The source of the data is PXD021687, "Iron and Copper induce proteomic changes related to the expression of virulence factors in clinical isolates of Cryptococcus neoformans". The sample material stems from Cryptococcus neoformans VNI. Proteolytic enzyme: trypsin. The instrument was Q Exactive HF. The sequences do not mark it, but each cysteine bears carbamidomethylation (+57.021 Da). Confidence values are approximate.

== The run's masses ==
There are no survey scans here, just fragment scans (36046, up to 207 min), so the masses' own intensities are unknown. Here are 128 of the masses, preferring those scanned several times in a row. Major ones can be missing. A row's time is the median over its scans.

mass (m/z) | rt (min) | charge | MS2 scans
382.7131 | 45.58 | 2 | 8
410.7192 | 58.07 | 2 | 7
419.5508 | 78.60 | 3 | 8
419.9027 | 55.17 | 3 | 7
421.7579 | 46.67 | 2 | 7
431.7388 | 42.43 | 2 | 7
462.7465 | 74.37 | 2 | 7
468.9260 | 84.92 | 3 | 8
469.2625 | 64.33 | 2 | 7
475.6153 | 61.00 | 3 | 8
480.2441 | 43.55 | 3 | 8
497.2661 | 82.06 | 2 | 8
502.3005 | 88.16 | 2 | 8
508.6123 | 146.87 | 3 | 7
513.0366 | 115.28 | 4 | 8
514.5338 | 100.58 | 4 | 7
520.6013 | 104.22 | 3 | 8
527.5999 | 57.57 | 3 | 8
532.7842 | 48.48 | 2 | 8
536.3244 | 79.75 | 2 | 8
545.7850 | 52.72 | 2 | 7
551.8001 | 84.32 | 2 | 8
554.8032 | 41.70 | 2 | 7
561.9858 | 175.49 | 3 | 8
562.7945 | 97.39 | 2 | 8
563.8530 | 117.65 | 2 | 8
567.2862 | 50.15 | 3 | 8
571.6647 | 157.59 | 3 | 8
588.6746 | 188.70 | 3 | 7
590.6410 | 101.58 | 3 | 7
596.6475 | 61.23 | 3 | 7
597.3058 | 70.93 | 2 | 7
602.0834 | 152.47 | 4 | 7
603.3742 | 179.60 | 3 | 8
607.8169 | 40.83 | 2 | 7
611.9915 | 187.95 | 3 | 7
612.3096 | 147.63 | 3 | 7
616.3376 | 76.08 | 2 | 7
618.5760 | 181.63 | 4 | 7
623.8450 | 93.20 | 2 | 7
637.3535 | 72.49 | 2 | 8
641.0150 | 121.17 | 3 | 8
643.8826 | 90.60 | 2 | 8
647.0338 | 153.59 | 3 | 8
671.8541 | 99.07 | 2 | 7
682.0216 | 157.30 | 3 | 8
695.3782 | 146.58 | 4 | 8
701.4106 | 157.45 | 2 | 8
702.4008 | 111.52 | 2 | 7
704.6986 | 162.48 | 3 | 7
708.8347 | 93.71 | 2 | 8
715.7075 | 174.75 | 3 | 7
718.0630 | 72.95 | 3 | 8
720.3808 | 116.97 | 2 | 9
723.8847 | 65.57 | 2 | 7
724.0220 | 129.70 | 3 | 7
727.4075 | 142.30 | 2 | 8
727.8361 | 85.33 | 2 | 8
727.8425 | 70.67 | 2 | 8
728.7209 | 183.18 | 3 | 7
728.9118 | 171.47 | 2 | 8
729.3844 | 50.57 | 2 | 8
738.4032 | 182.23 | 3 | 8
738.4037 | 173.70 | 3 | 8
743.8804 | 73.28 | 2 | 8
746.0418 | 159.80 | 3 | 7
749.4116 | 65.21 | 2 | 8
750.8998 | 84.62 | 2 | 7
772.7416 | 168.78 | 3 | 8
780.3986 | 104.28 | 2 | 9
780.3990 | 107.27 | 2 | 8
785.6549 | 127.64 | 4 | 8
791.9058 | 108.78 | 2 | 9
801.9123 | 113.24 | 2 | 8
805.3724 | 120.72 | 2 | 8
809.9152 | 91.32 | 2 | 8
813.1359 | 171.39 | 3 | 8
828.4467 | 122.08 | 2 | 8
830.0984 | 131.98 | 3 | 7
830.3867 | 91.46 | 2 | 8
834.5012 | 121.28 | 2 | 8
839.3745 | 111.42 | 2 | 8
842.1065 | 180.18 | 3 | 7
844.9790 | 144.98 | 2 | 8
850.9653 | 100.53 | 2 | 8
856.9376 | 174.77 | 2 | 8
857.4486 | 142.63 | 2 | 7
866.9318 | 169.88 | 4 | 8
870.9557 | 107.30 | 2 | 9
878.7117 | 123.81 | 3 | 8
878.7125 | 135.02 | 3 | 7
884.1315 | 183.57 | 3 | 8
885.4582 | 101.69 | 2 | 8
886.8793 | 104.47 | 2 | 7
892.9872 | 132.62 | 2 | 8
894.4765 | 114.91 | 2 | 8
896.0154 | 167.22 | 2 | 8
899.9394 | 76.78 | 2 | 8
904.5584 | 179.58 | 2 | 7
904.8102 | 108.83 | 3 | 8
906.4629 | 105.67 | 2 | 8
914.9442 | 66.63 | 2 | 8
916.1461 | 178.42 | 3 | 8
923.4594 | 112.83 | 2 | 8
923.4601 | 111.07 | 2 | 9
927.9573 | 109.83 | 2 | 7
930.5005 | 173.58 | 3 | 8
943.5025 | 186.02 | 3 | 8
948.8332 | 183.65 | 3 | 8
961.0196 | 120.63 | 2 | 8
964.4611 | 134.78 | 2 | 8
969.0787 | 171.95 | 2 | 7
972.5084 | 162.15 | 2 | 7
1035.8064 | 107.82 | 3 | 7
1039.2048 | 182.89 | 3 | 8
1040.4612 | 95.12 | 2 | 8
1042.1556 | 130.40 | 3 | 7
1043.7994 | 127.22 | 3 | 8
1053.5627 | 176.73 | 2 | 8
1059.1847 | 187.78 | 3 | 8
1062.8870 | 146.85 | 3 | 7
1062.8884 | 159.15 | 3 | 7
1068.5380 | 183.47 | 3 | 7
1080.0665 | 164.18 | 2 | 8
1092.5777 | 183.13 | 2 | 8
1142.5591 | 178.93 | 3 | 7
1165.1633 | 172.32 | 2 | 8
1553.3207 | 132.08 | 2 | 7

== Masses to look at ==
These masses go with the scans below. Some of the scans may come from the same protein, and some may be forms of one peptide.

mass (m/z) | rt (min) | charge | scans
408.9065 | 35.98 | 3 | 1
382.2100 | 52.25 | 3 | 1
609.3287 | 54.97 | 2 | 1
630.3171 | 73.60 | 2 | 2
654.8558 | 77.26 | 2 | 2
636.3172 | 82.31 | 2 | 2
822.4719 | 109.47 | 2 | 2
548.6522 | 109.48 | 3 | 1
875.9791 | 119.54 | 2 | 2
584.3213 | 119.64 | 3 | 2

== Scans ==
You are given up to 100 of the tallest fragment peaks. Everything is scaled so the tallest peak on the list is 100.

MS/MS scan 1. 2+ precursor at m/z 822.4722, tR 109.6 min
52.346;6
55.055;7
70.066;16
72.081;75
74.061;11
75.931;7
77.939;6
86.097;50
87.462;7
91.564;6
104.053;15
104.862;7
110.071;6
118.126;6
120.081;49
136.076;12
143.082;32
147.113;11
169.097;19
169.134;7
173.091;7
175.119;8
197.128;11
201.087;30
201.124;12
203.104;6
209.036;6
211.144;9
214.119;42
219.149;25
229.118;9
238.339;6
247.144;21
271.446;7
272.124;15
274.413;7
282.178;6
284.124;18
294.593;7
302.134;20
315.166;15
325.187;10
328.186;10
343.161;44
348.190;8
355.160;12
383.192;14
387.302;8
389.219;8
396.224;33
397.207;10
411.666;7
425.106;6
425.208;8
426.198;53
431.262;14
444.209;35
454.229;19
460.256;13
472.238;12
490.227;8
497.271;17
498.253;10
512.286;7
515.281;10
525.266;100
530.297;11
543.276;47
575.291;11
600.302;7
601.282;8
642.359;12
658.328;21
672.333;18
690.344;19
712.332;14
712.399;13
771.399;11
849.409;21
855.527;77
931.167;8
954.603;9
Best hit: AAAETVFVPLTIGGGIK
How sure: very high
Source protein: Imidazole glycerol phosphate synthase hisHF (CNAG_00743, J9VFK1)
Assigned peaks:
- b6-H2O, 525.266
- y9, 855.527
- imm. V, 72.081
- b5-H2O, 426.198
- imm. L/I, 86.097
- imm. F, 120.081
- b6, 543.276
- b4, 343.161
- b3, 214.119
- b5, 444.209
- b2, 143.082
- internal AE, 201.087
- internal VF-CO, 219.149
- internal VF, 247.144
- internal AET, 302.134
- b7, 690.344
- internal AET-H2O, 284.124
- b7-H2O, 672.333
- imm. P, 70.066
- a4, 315.166
- internal AAE, 272.124
- y5, 431.262
- internal TV, 201.124
- y1, 147.113
- b8-H2O, 771.399
- internal VP, 197.128
- imm. T, 74.061
- a6, 515.281
- y10, 954.603
- internal PL, 211.144
- internal TVF, 348.190
- internal AE-CO, 173.091
- internal VP-CO, 169.134

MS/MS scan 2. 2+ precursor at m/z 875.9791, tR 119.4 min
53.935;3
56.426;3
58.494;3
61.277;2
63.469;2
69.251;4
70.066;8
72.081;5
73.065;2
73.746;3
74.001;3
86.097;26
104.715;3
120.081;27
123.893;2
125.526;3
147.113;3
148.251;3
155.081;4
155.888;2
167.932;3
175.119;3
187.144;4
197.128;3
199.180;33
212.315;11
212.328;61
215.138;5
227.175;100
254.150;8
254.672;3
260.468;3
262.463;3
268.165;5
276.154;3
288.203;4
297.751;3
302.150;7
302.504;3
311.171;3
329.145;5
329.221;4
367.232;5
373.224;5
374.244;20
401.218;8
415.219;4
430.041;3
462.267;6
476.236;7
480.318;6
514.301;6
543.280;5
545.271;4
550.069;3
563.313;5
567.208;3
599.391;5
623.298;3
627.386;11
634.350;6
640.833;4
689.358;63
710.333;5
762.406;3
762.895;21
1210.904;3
Best hit: LIFPGVGSFAQATSSLR
How sure: very high
Source protein: Imidazole glycerol phosphate synthase hisHF (CNAG_00743, J9VFK1)
Assigned peaks:
- b2, 227.175
- y14²⁺, 689.358
- a2, 199.180
- imm. F, 120.081
- imm. L/I, 86.097
- y15²⁺, 762.895
- b3, 374.244
- b6, 627.386
- internal FPGV, 401.218
- internal PGV, 254.150
- imm. P, 70.066
- internal FPG, 302.150
- y6, 634.350
- y4, 462.267
- imm. V, 72.081
- y5, 563.313
- a6, 599.391
- internal PGVGSF, 545.271
- internal PG, 155.081
- y13²⁺, 640.833
- y2, 288.203
- internal PGVG, 311.171
- y7, 762.406
- y1, 175.119
Looks chimeric with: LTAEQLSWLSFAEEK/2 at m/z 876.44, with y1 147.113, b2 215.138, y2 276.154, b4 415.219, y4 476.236, b5 543.280, y6 710.333

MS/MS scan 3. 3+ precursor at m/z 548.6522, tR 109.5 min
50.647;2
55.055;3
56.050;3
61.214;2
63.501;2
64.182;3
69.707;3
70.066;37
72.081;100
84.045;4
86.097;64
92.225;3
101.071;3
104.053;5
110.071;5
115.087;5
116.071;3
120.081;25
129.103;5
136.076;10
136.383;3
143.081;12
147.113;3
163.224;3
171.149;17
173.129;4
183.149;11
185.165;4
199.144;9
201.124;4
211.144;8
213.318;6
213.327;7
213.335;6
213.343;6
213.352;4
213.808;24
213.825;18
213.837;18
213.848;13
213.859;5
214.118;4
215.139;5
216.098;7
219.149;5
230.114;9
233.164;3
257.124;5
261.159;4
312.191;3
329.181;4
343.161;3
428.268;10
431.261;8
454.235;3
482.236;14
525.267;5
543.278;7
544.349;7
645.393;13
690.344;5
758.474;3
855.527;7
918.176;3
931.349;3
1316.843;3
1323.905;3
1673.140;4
Same neutral mass as scan 1, at another charge and at about the same time. Recurring here: that scan's b2, b3, b4, b6, b7, y1, y5 and y9.
Best hit: AAAETVFVPLTIGGGIK
How sure: very high
Source protein: Imidazole glycerol phosphate synthase hisHF (CNAG_00743, J9VFK1)
Assigned peaks:
- imm. V, 72.081
- imm. L/I, 86.097
- imm. P, 70.066
- imm. F, 120.081
- y7, 645.393
- b2, 143.081
- internal PL-CO, 183.149
- y9²⁺, 428.268
- y5, 431.261
- internal PL, 211.144
- y6, 544.349
- b6, 543.278
- y9, 855.527
- y1-H2O, 129.103
- internal LT, 215.139
- b6-H2O, 525.267
- b7, 690.344
- a2, 115.087
- internal TV-CO, 173.129
- internal TIGG, 329.181
- imm. E-H2O, 84.045
- internal TV, 201.124
- b3, 214.118
- y8, 758.474
- internal PLT, 312.191
- y1, 147.113
- b4, 343.161

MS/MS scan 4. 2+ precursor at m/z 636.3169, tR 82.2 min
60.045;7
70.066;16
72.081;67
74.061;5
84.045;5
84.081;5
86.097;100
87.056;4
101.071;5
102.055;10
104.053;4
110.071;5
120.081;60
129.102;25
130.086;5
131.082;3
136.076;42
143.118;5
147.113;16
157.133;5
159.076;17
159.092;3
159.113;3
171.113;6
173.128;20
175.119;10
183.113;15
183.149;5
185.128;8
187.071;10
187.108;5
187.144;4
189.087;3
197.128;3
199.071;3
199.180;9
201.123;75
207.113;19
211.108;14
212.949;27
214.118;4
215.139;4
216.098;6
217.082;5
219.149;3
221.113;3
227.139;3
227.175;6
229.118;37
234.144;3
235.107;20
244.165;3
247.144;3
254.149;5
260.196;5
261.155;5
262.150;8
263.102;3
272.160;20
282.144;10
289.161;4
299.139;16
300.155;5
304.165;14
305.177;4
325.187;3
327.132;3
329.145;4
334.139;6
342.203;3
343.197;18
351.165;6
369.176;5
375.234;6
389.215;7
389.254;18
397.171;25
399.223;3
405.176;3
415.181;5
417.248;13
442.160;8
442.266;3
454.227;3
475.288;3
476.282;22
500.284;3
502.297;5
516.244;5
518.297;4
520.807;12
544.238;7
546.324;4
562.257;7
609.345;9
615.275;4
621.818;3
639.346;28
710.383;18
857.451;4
Best hit: EVADFAYTLSR
How sure: very high
Source protein: Imidazole glycerol phosphate synthase hisHF (CNAG_00743, J9VFK1)
Assigned peaks:
- imm. L/I, 86.097
- a2, 201.123
- imm. V, 72.081
- imm. F, 120.081
- imm. Y, 136.076
- b2, 229.118
- y5, 639.346
- b4-H2O, 397.171
- y4, 476.282
- internal AY, 235.107
- a3, 272.160
- internal AY-CO, 207.113
- y6, 710.383
- b2-H2O, 211.108
- internal AD, 187.071
- a1, 102.055
- y1, 175.119
- b3-H2O, 282.144
- y2, 262.150
- b5-H2O, 544.238
- imm. S, 60.045
- y3, 375.234
- internal ADF, 334.139
- internal VA, 171.113
- b3, 300.155
- imm. E-H2O, 84.045
- b4, 415.181
- internal VA-CO, 143.118
- imm. T, 74.061
- internal TL, 215.139
- y7, 857.451
- internal TL-CO, 187.144
- b6-H2O, 615.275
- internal DF, 263.102
- internal ADFA, 405.176
- internal TL-H2O, 197.128
Looks chimeric with: SALAVDTILNQK/2 at m/z 636.86, with y1 147.113, b2 159.076, b4 343.197, y3 389.215, b5 442.266, y4 502.297

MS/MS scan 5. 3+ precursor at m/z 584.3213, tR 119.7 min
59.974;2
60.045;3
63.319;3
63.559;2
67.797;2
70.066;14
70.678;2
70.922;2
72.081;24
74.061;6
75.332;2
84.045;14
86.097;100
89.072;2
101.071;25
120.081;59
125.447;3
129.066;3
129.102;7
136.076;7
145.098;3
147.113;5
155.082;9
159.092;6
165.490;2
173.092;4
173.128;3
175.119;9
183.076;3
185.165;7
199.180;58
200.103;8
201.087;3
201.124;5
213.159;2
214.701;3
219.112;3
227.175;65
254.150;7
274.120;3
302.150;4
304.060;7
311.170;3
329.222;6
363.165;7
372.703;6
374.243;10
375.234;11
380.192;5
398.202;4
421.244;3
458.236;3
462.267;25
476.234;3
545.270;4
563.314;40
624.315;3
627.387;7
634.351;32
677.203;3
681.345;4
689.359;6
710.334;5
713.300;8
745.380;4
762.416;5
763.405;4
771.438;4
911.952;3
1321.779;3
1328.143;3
Same neutral mass as scan 2, at another charge and at about the same time. Recurring here: that scan's b3, b6, y1, y4, y5, y6, y7 and y14²⁺.
Best hit: LIFPGVGSFAQATSSLR
How sure: very high
Source protein: Imidazole glycerol phosphate synthase hisHF (CNAG_00743, J9VFK1)
Assigned peaks:
- imm. L/I, 86.097
- b2, 227.175
- imm. F, 120.081
- a2, 199.180
- y5, 563.314
- y6, 634.351
- imm. Q, 101.071
- y4, 462.267
- imm. V, 72.081
- imm. Q-NH3, 84.045
- imm. P, 70.066
- y3, 375.234
- b3, 374.243
- internal PG, 155.082
- y1, 175.119
- internal AQ, 200.103
- internal PGV, 254.150
- b6, 627.387
- internal GSFA, 363.165
- imm. T, 74.061
- y7-H2O²⁺, 372.703
- y14²⁺, 689.359
- y7, 762.416
- internal SL, 201.124
- internal PGVGS, 398.202
- internal AT, 173.092
- b8, 771.438
- y7-NH3, 745.380
- internal PGVGSF, 545.270
- internal FPG, 302.150
- internal SL-CO, 173.128
- imm. S, 60.045
- internal FA, 219.112
- internal PGVG, 311.170
- internal AT-CO, 145.098

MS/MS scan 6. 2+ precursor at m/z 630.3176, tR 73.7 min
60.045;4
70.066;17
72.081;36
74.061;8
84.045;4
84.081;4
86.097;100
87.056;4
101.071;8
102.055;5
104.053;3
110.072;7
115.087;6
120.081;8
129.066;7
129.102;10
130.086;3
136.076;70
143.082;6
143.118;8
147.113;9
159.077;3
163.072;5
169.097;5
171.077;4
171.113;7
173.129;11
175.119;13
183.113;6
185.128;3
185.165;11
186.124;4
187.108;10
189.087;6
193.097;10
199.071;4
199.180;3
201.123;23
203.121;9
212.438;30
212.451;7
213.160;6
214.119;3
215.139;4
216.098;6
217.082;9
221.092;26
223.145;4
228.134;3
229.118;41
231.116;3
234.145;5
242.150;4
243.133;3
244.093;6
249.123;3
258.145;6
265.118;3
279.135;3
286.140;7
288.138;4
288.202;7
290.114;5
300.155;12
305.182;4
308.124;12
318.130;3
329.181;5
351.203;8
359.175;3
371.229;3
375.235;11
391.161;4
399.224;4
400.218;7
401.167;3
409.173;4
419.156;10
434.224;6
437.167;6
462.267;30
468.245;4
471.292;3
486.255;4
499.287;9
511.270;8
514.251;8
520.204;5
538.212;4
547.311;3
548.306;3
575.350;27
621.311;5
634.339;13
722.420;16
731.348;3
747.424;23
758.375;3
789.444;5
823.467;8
Best hit: YGSETFISSIR
How sure: very high
Source protein: Imidazole glycerol phosphate synthase hisHF (CNAG_00743, J9VFK1)
Assigned peaks:
- imm. L/I, 86.097
- imm. Y, 136.076
- y4, 462.267
- y5, 575.350
- b2, 221.092
- internal IS, 201.123
- y6, 722.420
- y1, 175.119
- b3, 308.124
- y3, 375.235
- internal IS-CO, 173.129
- b4-H2O, 419.156
- a2, 193.097
- internal SE, 217.082
- imm. T, 74.061
- y7, 823.467
- imm. F, 120.081
- y9-H2O²⁺, 511.270
- y2, 288.202
- internal IS-H2O, 183.113
- b4, 437.167
- internal SE-CO, 189.087
- b5-H2O, 520.204
- imm. E, 102.055
- parent-H2O²⁺, 621.311
- b3-H2O, 290.114
- imm. E-H2O, 84.045
- imm. S, 60.045
- y8-NH3²⁺, 468.245
- a4, 409.173
- b5, 538.212
- internal SE-H2O, 199.071
- internal SET, 318.130
- internal TF, 249.123

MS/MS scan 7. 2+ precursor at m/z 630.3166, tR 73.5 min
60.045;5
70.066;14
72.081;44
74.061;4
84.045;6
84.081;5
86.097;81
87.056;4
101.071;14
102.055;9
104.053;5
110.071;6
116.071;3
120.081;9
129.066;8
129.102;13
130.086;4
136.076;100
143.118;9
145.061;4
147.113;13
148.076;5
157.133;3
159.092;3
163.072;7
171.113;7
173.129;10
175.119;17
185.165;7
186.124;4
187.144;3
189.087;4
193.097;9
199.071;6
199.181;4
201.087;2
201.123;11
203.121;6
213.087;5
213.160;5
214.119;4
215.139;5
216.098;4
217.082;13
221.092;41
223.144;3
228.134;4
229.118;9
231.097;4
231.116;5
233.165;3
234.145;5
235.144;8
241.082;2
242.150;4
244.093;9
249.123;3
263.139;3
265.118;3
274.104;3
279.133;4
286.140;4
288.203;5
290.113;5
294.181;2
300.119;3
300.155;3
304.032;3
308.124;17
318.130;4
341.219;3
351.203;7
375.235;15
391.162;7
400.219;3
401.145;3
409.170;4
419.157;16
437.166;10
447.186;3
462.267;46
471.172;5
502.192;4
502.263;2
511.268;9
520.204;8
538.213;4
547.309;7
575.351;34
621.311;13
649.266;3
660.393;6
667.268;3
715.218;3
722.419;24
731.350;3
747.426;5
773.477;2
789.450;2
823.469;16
Same precursor as scan 6 and at about the same time. Recurring here: scan 6's b5, y1, y2, y3, y4, y5, y6 and y7.
Best hit: YGSETFISSIR
How sure: very high
Source protein: Imidazole glycerol phosphate synthase hisHF (CNAG_00743, J9VFK1)
Assigned peaks:
- imm. Y, 136.076
- imm. L/I, 86.097
- y4, 462.267
- b2, 221.092
- y5, 575.351
- y6, 722.419
- y1, 175.119
- b3, 308.124
- b4-H2O, 419.157
- y7, 823.469
- y3, 375.235
- internal SE, 217.082
- parent-H2O²⁺, 621.311
- internal IS, 201.123
- b4, 437.166
- internal IS-CO, 173.129
- imm. E, 102.055
- imm. F, 120.081
- a2, 193.097
- y9-H2O²⁺, 511.268
- b5-H2O, 520.204
- imm. E-H2O, 84.045
- internal SE-H2O, 199.071
- imm. S, 60.045
- internal ET-H2O, 213.087
- b3-H2O, 290.113
- y2, 288.203
- imm. T, 74.061
- internal SET, 318.130
- internal ET, 231.097
- internal SE-CO, 189.087
- internal GS, 145.061
- b5, 538.213
- a4, 409.170
- internal SET-H2O, 300.119
- b6-H2O, 667.268
- internal GSE, 274.104
- internal TF, 249.123

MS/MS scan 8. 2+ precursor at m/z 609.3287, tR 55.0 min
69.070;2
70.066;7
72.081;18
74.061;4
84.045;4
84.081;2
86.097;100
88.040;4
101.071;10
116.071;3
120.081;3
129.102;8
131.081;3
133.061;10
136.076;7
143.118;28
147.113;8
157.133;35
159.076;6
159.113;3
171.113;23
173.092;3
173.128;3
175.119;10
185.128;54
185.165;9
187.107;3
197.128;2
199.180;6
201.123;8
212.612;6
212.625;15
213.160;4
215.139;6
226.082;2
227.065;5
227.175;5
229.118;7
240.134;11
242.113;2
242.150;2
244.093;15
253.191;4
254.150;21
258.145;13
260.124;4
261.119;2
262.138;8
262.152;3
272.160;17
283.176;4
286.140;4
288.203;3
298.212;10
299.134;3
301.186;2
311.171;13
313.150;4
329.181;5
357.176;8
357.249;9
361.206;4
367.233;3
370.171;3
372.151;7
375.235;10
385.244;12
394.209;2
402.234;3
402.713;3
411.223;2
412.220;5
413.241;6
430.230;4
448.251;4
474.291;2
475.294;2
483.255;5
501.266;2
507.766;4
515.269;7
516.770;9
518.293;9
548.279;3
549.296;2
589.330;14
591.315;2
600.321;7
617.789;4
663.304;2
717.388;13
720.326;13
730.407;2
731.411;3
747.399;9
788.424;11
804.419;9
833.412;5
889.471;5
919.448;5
Best hit: ASLIIGDNATSR
How sure: very high
Source protein: Imidazole glycerol phosphate synthase hisHF (CNAG_00743, J9VFK1)
Assigned peaks:
- imm. L/I, 86.097
- b3-H2O, 254.150
- b3, 272.160
- y7, 720.326
- b4, 385.244
- y1, 175.119
- a4, 357.249
- parent-H2O²⁺, 600.321
- b2, 159.076
- y8, 833.412
- imm. D, 88.040
- imm. T, 74.061
- internal IGD, 286.140
- internal ATS, 260.124
- b4-H2O, 367.233
- a2, 131.081
- y2, 262.152
- y5, 548.279
- internal ATS-H2O, 242.113
- y6, 663.304
Looks chimeric with: ALIDGPTTSVSR/2 at m/z 608.83, with b2 185.128, b3 298.212, b4 413.241, y4 448.251, y5 549.296, y7 747.399, y8 804.419, y9 919.448

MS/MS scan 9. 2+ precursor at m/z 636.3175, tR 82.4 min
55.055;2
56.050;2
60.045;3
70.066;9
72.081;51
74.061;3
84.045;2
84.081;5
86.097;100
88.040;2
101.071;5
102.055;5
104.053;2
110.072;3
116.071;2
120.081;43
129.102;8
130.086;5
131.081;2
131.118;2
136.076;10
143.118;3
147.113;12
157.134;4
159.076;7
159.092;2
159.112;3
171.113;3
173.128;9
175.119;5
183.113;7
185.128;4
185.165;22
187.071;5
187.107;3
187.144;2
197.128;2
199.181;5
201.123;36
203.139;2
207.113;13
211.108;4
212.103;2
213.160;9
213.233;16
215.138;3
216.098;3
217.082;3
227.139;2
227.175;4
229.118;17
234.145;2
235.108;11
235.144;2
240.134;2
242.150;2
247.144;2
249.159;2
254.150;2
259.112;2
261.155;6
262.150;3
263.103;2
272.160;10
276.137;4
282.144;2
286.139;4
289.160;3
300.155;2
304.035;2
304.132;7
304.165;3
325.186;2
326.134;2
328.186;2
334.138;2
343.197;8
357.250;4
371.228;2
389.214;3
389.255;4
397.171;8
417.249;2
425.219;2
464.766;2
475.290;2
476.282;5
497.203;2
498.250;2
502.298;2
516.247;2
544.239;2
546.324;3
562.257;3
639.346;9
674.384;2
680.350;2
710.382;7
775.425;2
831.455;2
The same precursor as scan 4 and at about the same time. The peaks in common include scan 4's b2, b3, y1, y2, y4, y5 and y6.
Best hit: EVADFAYTLSR
How sure: very high
Source protein: Imidazole glycerol phosphate synthase hisHF (CNAG_00743, J9VFK1)
Assigned peaks:
- imm. L/I, 86.097
- imm. V, 72.081
- imm. F, 120.081
- a2, 201.123
- b2, 229.118
- internal AY-CO, 207.113
- internal AY, 235.108
- a3, 272.160
- imm. Y, 136.076
- y5, 639.346
- b4-H2O, 397.171
- internal AD-CO, 159.076
- y6, 710.382
- a1, 102.055
- y4, 476.282
- internal AD, 187.071
- y1, 175.119
- internal VAD, 286.139
- b2-H2O, 211.108
- internal VA, 171.113
- imm. T, 74.061
- internal VA-CO, 143.118
- y2, 262.150
- internal TL, 215.138
- imm. S, 60.045
- imm. D, 88.040
- b5-H2O, 544.239
- b3-H2O, 282.144
- internal DF, 263.103
- imm. E-H2O, 84.045
- internal TL-H2O, 197.128
- b3, 300.155
- internal TL-CO, 187.144
- internal ADF, 334.138
- internal DFAY, 497.203

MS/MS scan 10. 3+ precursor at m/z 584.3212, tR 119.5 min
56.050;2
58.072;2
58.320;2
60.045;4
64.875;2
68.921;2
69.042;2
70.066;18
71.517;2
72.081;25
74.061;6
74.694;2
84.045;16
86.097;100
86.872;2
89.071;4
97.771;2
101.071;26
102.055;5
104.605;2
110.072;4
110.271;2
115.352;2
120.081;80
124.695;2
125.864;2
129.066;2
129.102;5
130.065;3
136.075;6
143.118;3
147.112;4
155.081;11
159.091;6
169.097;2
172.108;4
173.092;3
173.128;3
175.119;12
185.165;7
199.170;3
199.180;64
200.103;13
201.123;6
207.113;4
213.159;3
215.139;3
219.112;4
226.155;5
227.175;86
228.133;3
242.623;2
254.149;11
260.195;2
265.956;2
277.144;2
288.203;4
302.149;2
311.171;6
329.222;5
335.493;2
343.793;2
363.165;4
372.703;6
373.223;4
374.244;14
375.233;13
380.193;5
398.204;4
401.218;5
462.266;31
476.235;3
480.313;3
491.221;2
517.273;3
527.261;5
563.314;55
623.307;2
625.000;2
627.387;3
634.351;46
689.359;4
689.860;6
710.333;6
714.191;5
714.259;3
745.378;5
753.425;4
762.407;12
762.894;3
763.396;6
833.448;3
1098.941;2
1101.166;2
The same precursor as scan 5 and at about the same time. Shared peaks include scan 5's b6, y1, y3, y4, y5, y6, y7 and y14²⁺.
Best hit: LIFPGVGSFAQATSSLR
How sure: very high
Source protein: Imidazole glycerol phosphate synthase hisHF (CNAG_00743, J9VFK1)
Assigned peaks:
- imm. L/I, 86.097
- b2, 227.175
- imm. F, 120.081
- a2, 199.180
- y5, 563.314
- y6, 634.351
- y4, 462.266
- imm. Q, 101.071
- imm. V, 72.081
- imm. P, 70.066
- imm. Q-NH3, 84.045
- b3, 374.244
- y3, 375.233
- internal AQ, 200.103
- y7, 762.407
- y1, 175.119
- internal PGV, 254.149
- internal PG, 155.081
- y7-H2O²⁺, 372.703
- imm. T, 74.061
- internal PGVG, 311.171
- y15²⁺ 13C, 763.396
- internal SL, 201.123
- y14²⁺ 13C, 689.860
- internal FPGV, 401.218
- y7-NH3, 745.378
- imm. S, 60.045
- internal FA, 219.112
- internal AQ-CO, 172.108
- y14²⁺, 689.359
- internal GSFA, 363.165
- internal PGVGS, 398.204
- y2, 288.203
- b8-H2O, 753.425
- b6, 627.387
- internal AT, 173.092
- y8, 833.448
- y15²⁺, 762.894
- internal SL-CO, 173.128
- internal FPG, 302.149

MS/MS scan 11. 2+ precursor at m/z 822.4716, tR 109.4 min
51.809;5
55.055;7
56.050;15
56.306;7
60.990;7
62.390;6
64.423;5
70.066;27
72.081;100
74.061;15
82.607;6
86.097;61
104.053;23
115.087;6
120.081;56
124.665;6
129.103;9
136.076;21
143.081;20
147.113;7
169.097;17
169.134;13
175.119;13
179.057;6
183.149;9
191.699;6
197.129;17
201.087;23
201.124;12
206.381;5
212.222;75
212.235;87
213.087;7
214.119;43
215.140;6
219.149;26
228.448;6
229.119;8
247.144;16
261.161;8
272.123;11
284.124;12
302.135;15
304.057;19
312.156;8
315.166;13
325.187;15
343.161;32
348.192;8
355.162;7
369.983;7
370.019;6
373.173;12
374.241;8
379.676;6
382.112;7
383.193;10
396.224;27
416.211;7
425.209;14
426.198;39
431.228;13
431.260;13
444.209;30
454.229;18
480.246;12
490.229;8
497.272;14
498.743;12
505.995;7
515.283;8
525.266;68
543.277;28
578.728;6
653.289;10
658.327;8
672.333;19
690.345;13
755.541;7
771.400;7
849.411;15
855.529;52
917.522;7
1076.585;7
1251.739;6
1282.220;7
The same precursor as scan 1 and at about the same time. The peaks in common include scan 1's b3, b4, b5, b6, b7, y1, y5 and y9.
Best hit: AAAETVFVPLTIGGGIK
How sure: very high
Source protein: Imidazole glycerol phosphate synthase hisHF (CNAG_00743, J9VFK1)
Assigned peaks:
- imm. V, 72.081
- b6-H2O, 525.266
- imm. L/I, 86.097
- imm. F, 120.081
- y9, 855.529
- b3, 214.119
- b5-H2O, 426.198
- b4, 343.161
- b5, 444.209
- b6, 543.277
- imm. P, 70.066
- internal VF-CO, 219.149
- internal AE, 201.087
- b2, 143.081
- b7-H2O, 672.333
- internal VP, 197.129
- internal VF, 247.144
- imm. T, 74.061
- internal AET, 302.135
- internal VP-CO, 169.134
- y5, 431.260
- b7, 690.345
- a4, 315.166
- internal TV, 201.124
- internal AET-H2O, 284.124
- internal AAET, 373.173
- internal AAE, 272.123
- y1-H2O, 129.103
- a6, 515.283
- y4, 374.241
- internal TVF, 348.192
- b8-H2O, 771.400
- y1, 147.113
- a5, 416.211
- internal LT, 215.140
- a2, 115.087

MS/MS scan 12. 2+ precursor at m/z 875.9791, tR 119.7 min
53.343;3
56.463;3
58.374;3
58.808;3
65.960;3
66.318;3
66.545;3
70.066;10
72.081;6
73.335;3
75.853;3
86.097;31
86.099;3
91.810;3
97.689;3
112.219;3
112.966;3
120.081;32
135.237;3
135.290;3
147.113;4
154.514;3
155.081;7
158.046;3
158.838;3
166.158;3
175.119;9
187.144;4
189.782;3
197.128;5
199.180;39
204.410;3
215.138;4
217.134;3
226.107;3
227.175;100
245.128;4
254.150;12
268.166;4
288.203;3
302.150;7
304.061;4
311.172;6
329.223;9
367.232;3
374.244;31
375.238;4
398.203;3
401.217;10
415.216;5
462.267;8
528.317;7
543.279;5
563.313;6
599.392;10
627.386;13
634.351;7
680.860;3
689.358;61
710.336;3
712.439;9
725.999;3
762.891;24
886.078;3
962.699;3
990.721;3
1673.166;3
Same precursor as scan 2 and at about the same time. Recurring here: that scan's b6, y1, y2, y4, y5, y6, y14²⁺ and y15²⁺.
Best hit: LIFPGVGSFAQATSSLR
How sure: very high
Source protein: Imidazole glycerol phosphate synthase hisHF (CNAG_00743, J9VFK1)
Assigned peaks:
- b2, 227.175
- y14²⁺, 689.358
- a2, 199.180
- imm. F, 120.081
- b3, 374.244
- imm. L/I, 86.097
- y15²⁺, 762.891
- b6, 627.386
- internal PGV, 254.150
- a6, 599.392
- imm. P, 70.066
- internal FPGV, 401.217
- y1, 175.119
- y4, 462.267
- internal PG, 155.081
- internal FPG, 302.150
- y6, 634.351
- b5, 528.317
- y5, 563.313
- internal PGVG, 311.172
- imm. V, 72.081
- internal FP, 245.128
- y3, 375.238
- y2, 288.203
- internal FP-CO, 217.134
- internal PGVGS, 398.203

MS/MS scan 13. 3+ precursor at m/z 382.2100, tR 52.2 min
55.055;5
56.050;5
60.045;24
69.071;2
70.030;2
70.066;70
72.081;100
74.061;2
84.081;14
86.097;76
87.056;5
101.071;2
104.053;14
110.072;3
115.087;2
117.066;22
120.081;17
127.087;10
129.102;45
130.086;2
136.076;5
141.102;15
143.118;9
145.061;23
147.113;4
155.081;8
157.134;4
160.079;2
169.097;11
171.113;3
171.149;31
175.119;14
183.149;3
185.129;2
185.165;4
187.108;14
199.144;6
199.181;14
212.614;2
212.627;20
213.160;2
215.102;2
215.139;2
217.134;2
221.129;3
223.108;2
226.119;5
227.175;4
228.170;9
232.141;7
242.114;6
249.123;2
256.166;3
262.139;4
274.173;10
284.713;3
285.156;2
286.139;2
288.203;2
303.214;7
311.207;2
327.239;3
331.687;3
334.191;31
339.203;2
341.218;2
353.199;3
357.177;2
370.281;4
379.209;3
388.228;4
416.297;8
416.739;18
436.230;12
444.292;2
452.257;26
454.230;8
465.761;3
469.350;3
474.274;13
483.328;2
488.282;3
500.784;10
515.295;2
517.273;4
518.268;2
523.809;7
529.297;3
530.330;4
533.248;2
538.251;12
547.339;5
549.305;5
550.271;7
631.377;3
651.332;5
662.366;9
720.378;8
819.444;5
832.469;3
Best hit: SGPAGLDMLKR
How sure: very high
Source protein: Imidazole glycerol phosphate synthase hisHF (CNAG_00743, J9VFK1)
Assigned peaks:
- imm. L/I, 86.097
- imm. P, 70.066
- y9³⁺, 334.191
- y8²⁺, 452.257
- a1, 60.045
- b2, 145.061
- a2, 117.066
- y7²⁺, 416.739
- imm. K-NH3, 84.081
- y1, 175.119
- imm. M, 104.053
- y9²⁺, 500.784
- y4²⁺, 274.173
- y5, 662.366
- y3, 416.297
- internal PAGLD, 454.230
- y2, 303.214
- b3, 242.114
- internal GPA, 226.119
- y4, 547.339
- y6²⁺, 388.228
- y10²⁺, 529.297
- y7, 832.469
- y10³⁺, 353.199
- y5²⁺, 331.687
- internal AGLD, 357.177
- internal GLD, 286.139
- internal PAGL, 339.203
Looks chimeric with: VVKVGINGFGR/3 at m/z 382.56, with b2 199.144, y2 232.141, b3 327.239, y3 379.209, y4 436.230, b5 483.328, y5 550.271, y7 720.378, y8 819.444

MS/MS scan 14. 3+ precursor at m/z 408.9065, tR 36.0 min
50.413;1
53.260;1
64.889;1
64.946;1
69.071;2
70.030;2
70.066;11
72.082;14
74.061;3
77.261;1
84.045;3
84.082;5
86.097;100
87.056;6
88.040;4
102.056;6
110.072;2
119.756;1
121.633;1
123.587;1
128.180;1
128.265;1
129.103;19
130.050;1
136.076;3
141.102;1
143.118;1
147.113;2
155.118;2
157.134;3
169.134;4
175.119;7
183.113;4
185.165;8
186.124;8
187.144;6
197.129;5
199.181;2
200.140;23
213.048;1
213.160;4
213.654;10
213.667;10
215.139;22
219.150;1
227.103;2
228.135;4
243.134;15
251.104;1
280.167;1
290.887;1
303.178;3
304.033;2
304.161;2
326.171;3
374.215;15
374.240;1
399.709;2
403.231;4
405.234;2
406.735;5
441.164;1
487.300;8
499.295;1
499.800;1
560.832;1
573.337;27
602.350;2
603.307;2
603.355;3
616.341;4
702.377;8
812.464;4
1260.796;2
Best hit: NLGKPVELAQR
How sure: very high
Source protein: Imidazole glycerol phosphate synthase hisHF (CNAG_00743, J9VFK1)
Assigned peaks:
- imm. L/I, 86.097
- a2, 200.140
- internal EL-CO, 215.139
- internal EL, 243.134
- y3, 374.215
- imm. V, 72.082
- imm. P, 70.066
- y4, 487.300
- internal GK, 186.124
- y1, 175.119
- a1, 87.056
- imm. E, 102.056
- imm. K-NH3, 84.082
- internal PV, 197.129
- y7²⁺, 406.735
- parent-NH3³⁺, 403.231
- y5, 616.341
- y7, 812.464
- internal PV-CO, 169.134
- b2, 228.135
- y2, 303.178
- internal PVE, 326.171
- imm. E-H2O, 84.045
- y9²⁺ 13C, 499.800
- y9²⁺, 499.295

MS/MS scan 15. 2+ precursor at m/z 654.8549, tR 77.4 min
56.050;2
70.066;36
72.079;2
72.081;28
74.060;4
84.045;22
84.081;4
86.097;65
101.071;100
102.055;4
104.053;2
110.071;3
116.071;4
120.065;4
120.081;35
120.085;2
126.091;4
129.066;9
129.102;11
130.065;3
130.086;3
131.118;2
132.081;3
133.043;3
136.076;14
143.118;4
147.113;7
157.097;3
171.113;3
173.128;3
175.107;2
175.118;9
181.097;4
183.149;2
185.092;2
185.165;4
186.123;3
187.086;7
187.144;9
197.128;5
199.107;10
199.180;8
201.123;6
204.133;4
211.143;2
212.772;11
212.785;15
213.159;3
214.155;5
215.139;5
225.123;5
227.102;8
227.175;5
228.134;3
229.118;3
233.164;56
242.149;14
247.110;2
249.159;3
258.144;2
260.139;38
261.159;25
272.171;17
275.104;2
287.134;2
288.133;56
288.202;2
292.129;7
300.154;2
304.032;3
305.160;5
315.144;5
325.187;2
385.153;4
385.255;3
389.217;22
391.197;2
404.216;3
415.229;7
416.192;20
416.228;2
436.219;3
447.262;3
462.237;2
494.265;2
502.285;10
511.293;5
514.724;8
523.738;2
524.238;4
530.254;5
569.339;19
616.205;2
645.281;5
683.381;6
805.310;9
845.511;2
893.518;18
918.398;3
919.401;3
Best hit: TWQPINPSPLR
How sure: very high
Source protein: Imidazole glycerol phosphate synthase hisHF (CNAG_00743, J9VFK1)
Assigned peaks:
- imm. Q, 101.071
- imm. L/I, 86.097
- b2, 288.133
- a2, 260.139
- imm. P, 70.066
- imm. Q-NH3, 84.045
- b3, 416.192
- y5, 569.339
- y8, 893.518
- y9-H2O²⁺, 502.285
- y1, 175.118
- y6, 683.381
- y9²⁺, 511.293
- a1, 74.060
- y3, 385.255
- y8²⁺, 447.262
- y2, 288.202
- internal PIN, 325.187

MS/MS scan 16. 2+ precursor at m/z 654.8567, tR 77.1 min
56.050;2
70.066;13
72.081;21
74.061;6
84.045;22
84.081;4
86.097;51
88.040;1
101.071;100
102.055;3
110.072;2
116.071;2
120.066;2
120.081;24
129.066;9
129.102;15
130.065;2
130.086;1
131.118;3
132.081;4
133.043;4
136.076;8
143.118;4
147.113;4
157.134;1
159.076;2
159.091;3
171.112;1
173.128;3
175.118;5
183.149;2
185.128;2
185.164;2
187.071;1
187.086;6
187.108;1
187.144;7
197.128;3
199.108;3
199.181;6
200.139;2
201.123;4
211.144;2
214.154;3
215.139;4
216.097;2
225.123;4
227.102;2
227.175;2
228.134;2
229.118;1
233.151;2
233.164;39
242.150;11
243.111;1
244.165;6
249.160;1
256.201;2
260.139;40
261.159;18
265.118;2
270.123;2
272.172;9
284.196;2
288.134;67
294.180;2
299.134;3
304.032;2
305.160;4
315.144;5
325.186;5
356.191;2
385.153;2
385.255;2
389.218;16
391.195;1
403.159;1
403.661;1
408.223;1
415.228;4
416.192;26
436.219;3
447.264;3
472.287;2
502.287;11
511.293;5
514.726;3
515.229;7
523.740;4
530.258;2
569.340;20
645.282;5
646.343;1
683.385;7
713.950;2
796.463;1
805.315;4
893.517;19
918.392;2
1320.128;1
Same precursor as scan 15 and at about the same time. Shared peaks include scan 15's b3, y1, y3, y5, y6, y8, y8²⁺ and y9²⁺.
Best hit: TWQPINPSPLR
How sure: very high
Source protein: Imidazole glycerol phosphate synthase hisHF (CNAG_00743, J9VFK1)
Assigned peaks:
- imm. Q, 101.071
- b2, 288.134
- imm. L/I, 86.097
- a2, 260.139
- b3, 416.192
- imm. Q-NH3, 84.045
- y5, 569.340
- y8, 893.517
- imm. P, 70.066
- y9-H2O²⁺, 502.287
- y6, 683.385
- a1, 74.061
- internal PIN, 325.186
- y1, 175.118
- y9²⁺, 511.293
- y8²⁺, 447.264
- imm. W, 159.091
- internal NPS, 299.134
- y4, 472.287
- b2-H2O, 270.123
- y3, 385.255
- y7, 796.463
- parent-NH3²⁺, 646.343

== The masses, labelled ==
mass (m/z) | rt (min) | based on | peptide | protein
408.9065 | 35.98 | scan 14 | NLGKPVELAQR | Imidazole glycerol phosphate synthase hisHF (J9VFK1)
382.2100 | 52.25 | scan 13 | SGPAGLDMLKR | Imidazole glycerol phosphate synthase hisHF (J9VFK1)
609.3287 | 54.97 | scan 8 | ASLIIGDNATSR | Imidazole glycerol phosphate synthase hisHF (J9VFK1)
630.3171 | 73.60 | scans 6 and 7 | YGSETFISSIR | Imidazole glycerol phosphate synthase hisHF (J9VFK1)
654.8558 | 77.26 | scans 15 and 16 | TWQPINPSPLR | Imidazole glycerol phosphate synthase hisHF (J9VFK1)
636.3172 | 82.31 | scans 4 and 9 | EVADFAYTLSR | Imidazole glycerol phosphate synthase hisHF (J9VFK1)
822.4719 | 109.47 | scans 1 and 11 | AAAETVFVPLTIGGGIK | Imidazole glycerol phosphate synthase hisHF (J9VFK1)
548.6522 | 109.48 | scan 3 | AAAETVFVPLTIGGGIK | Imidazole glycerol phosphate synthase hisHF (J9VFK1)
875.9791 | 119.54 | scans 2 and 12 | LIFPGVGSFAQATSSLR | Imidazole glycerol phosphate synthase hisHF (J9VFK1)
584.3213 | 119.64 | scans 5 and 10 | LIFPGVGSFAQATSSLR | Imidazole glycerol phosphate synthase hisHF (J9VFK1)

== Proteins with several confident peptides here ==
- Scans 1, 2, 3, 4, 5, 6, 7, 8, 9, 10, 11, 12, 13, 14, 15 and 16: 8 peptides of Imidazole glycerol phosphate synthase hisHF (CNAG_00743, J9VFK1). These scans cover residues 64-80, 197-218, 232-242, 266-276, 321-331, 364-380 and 477-488 of its 619 residues.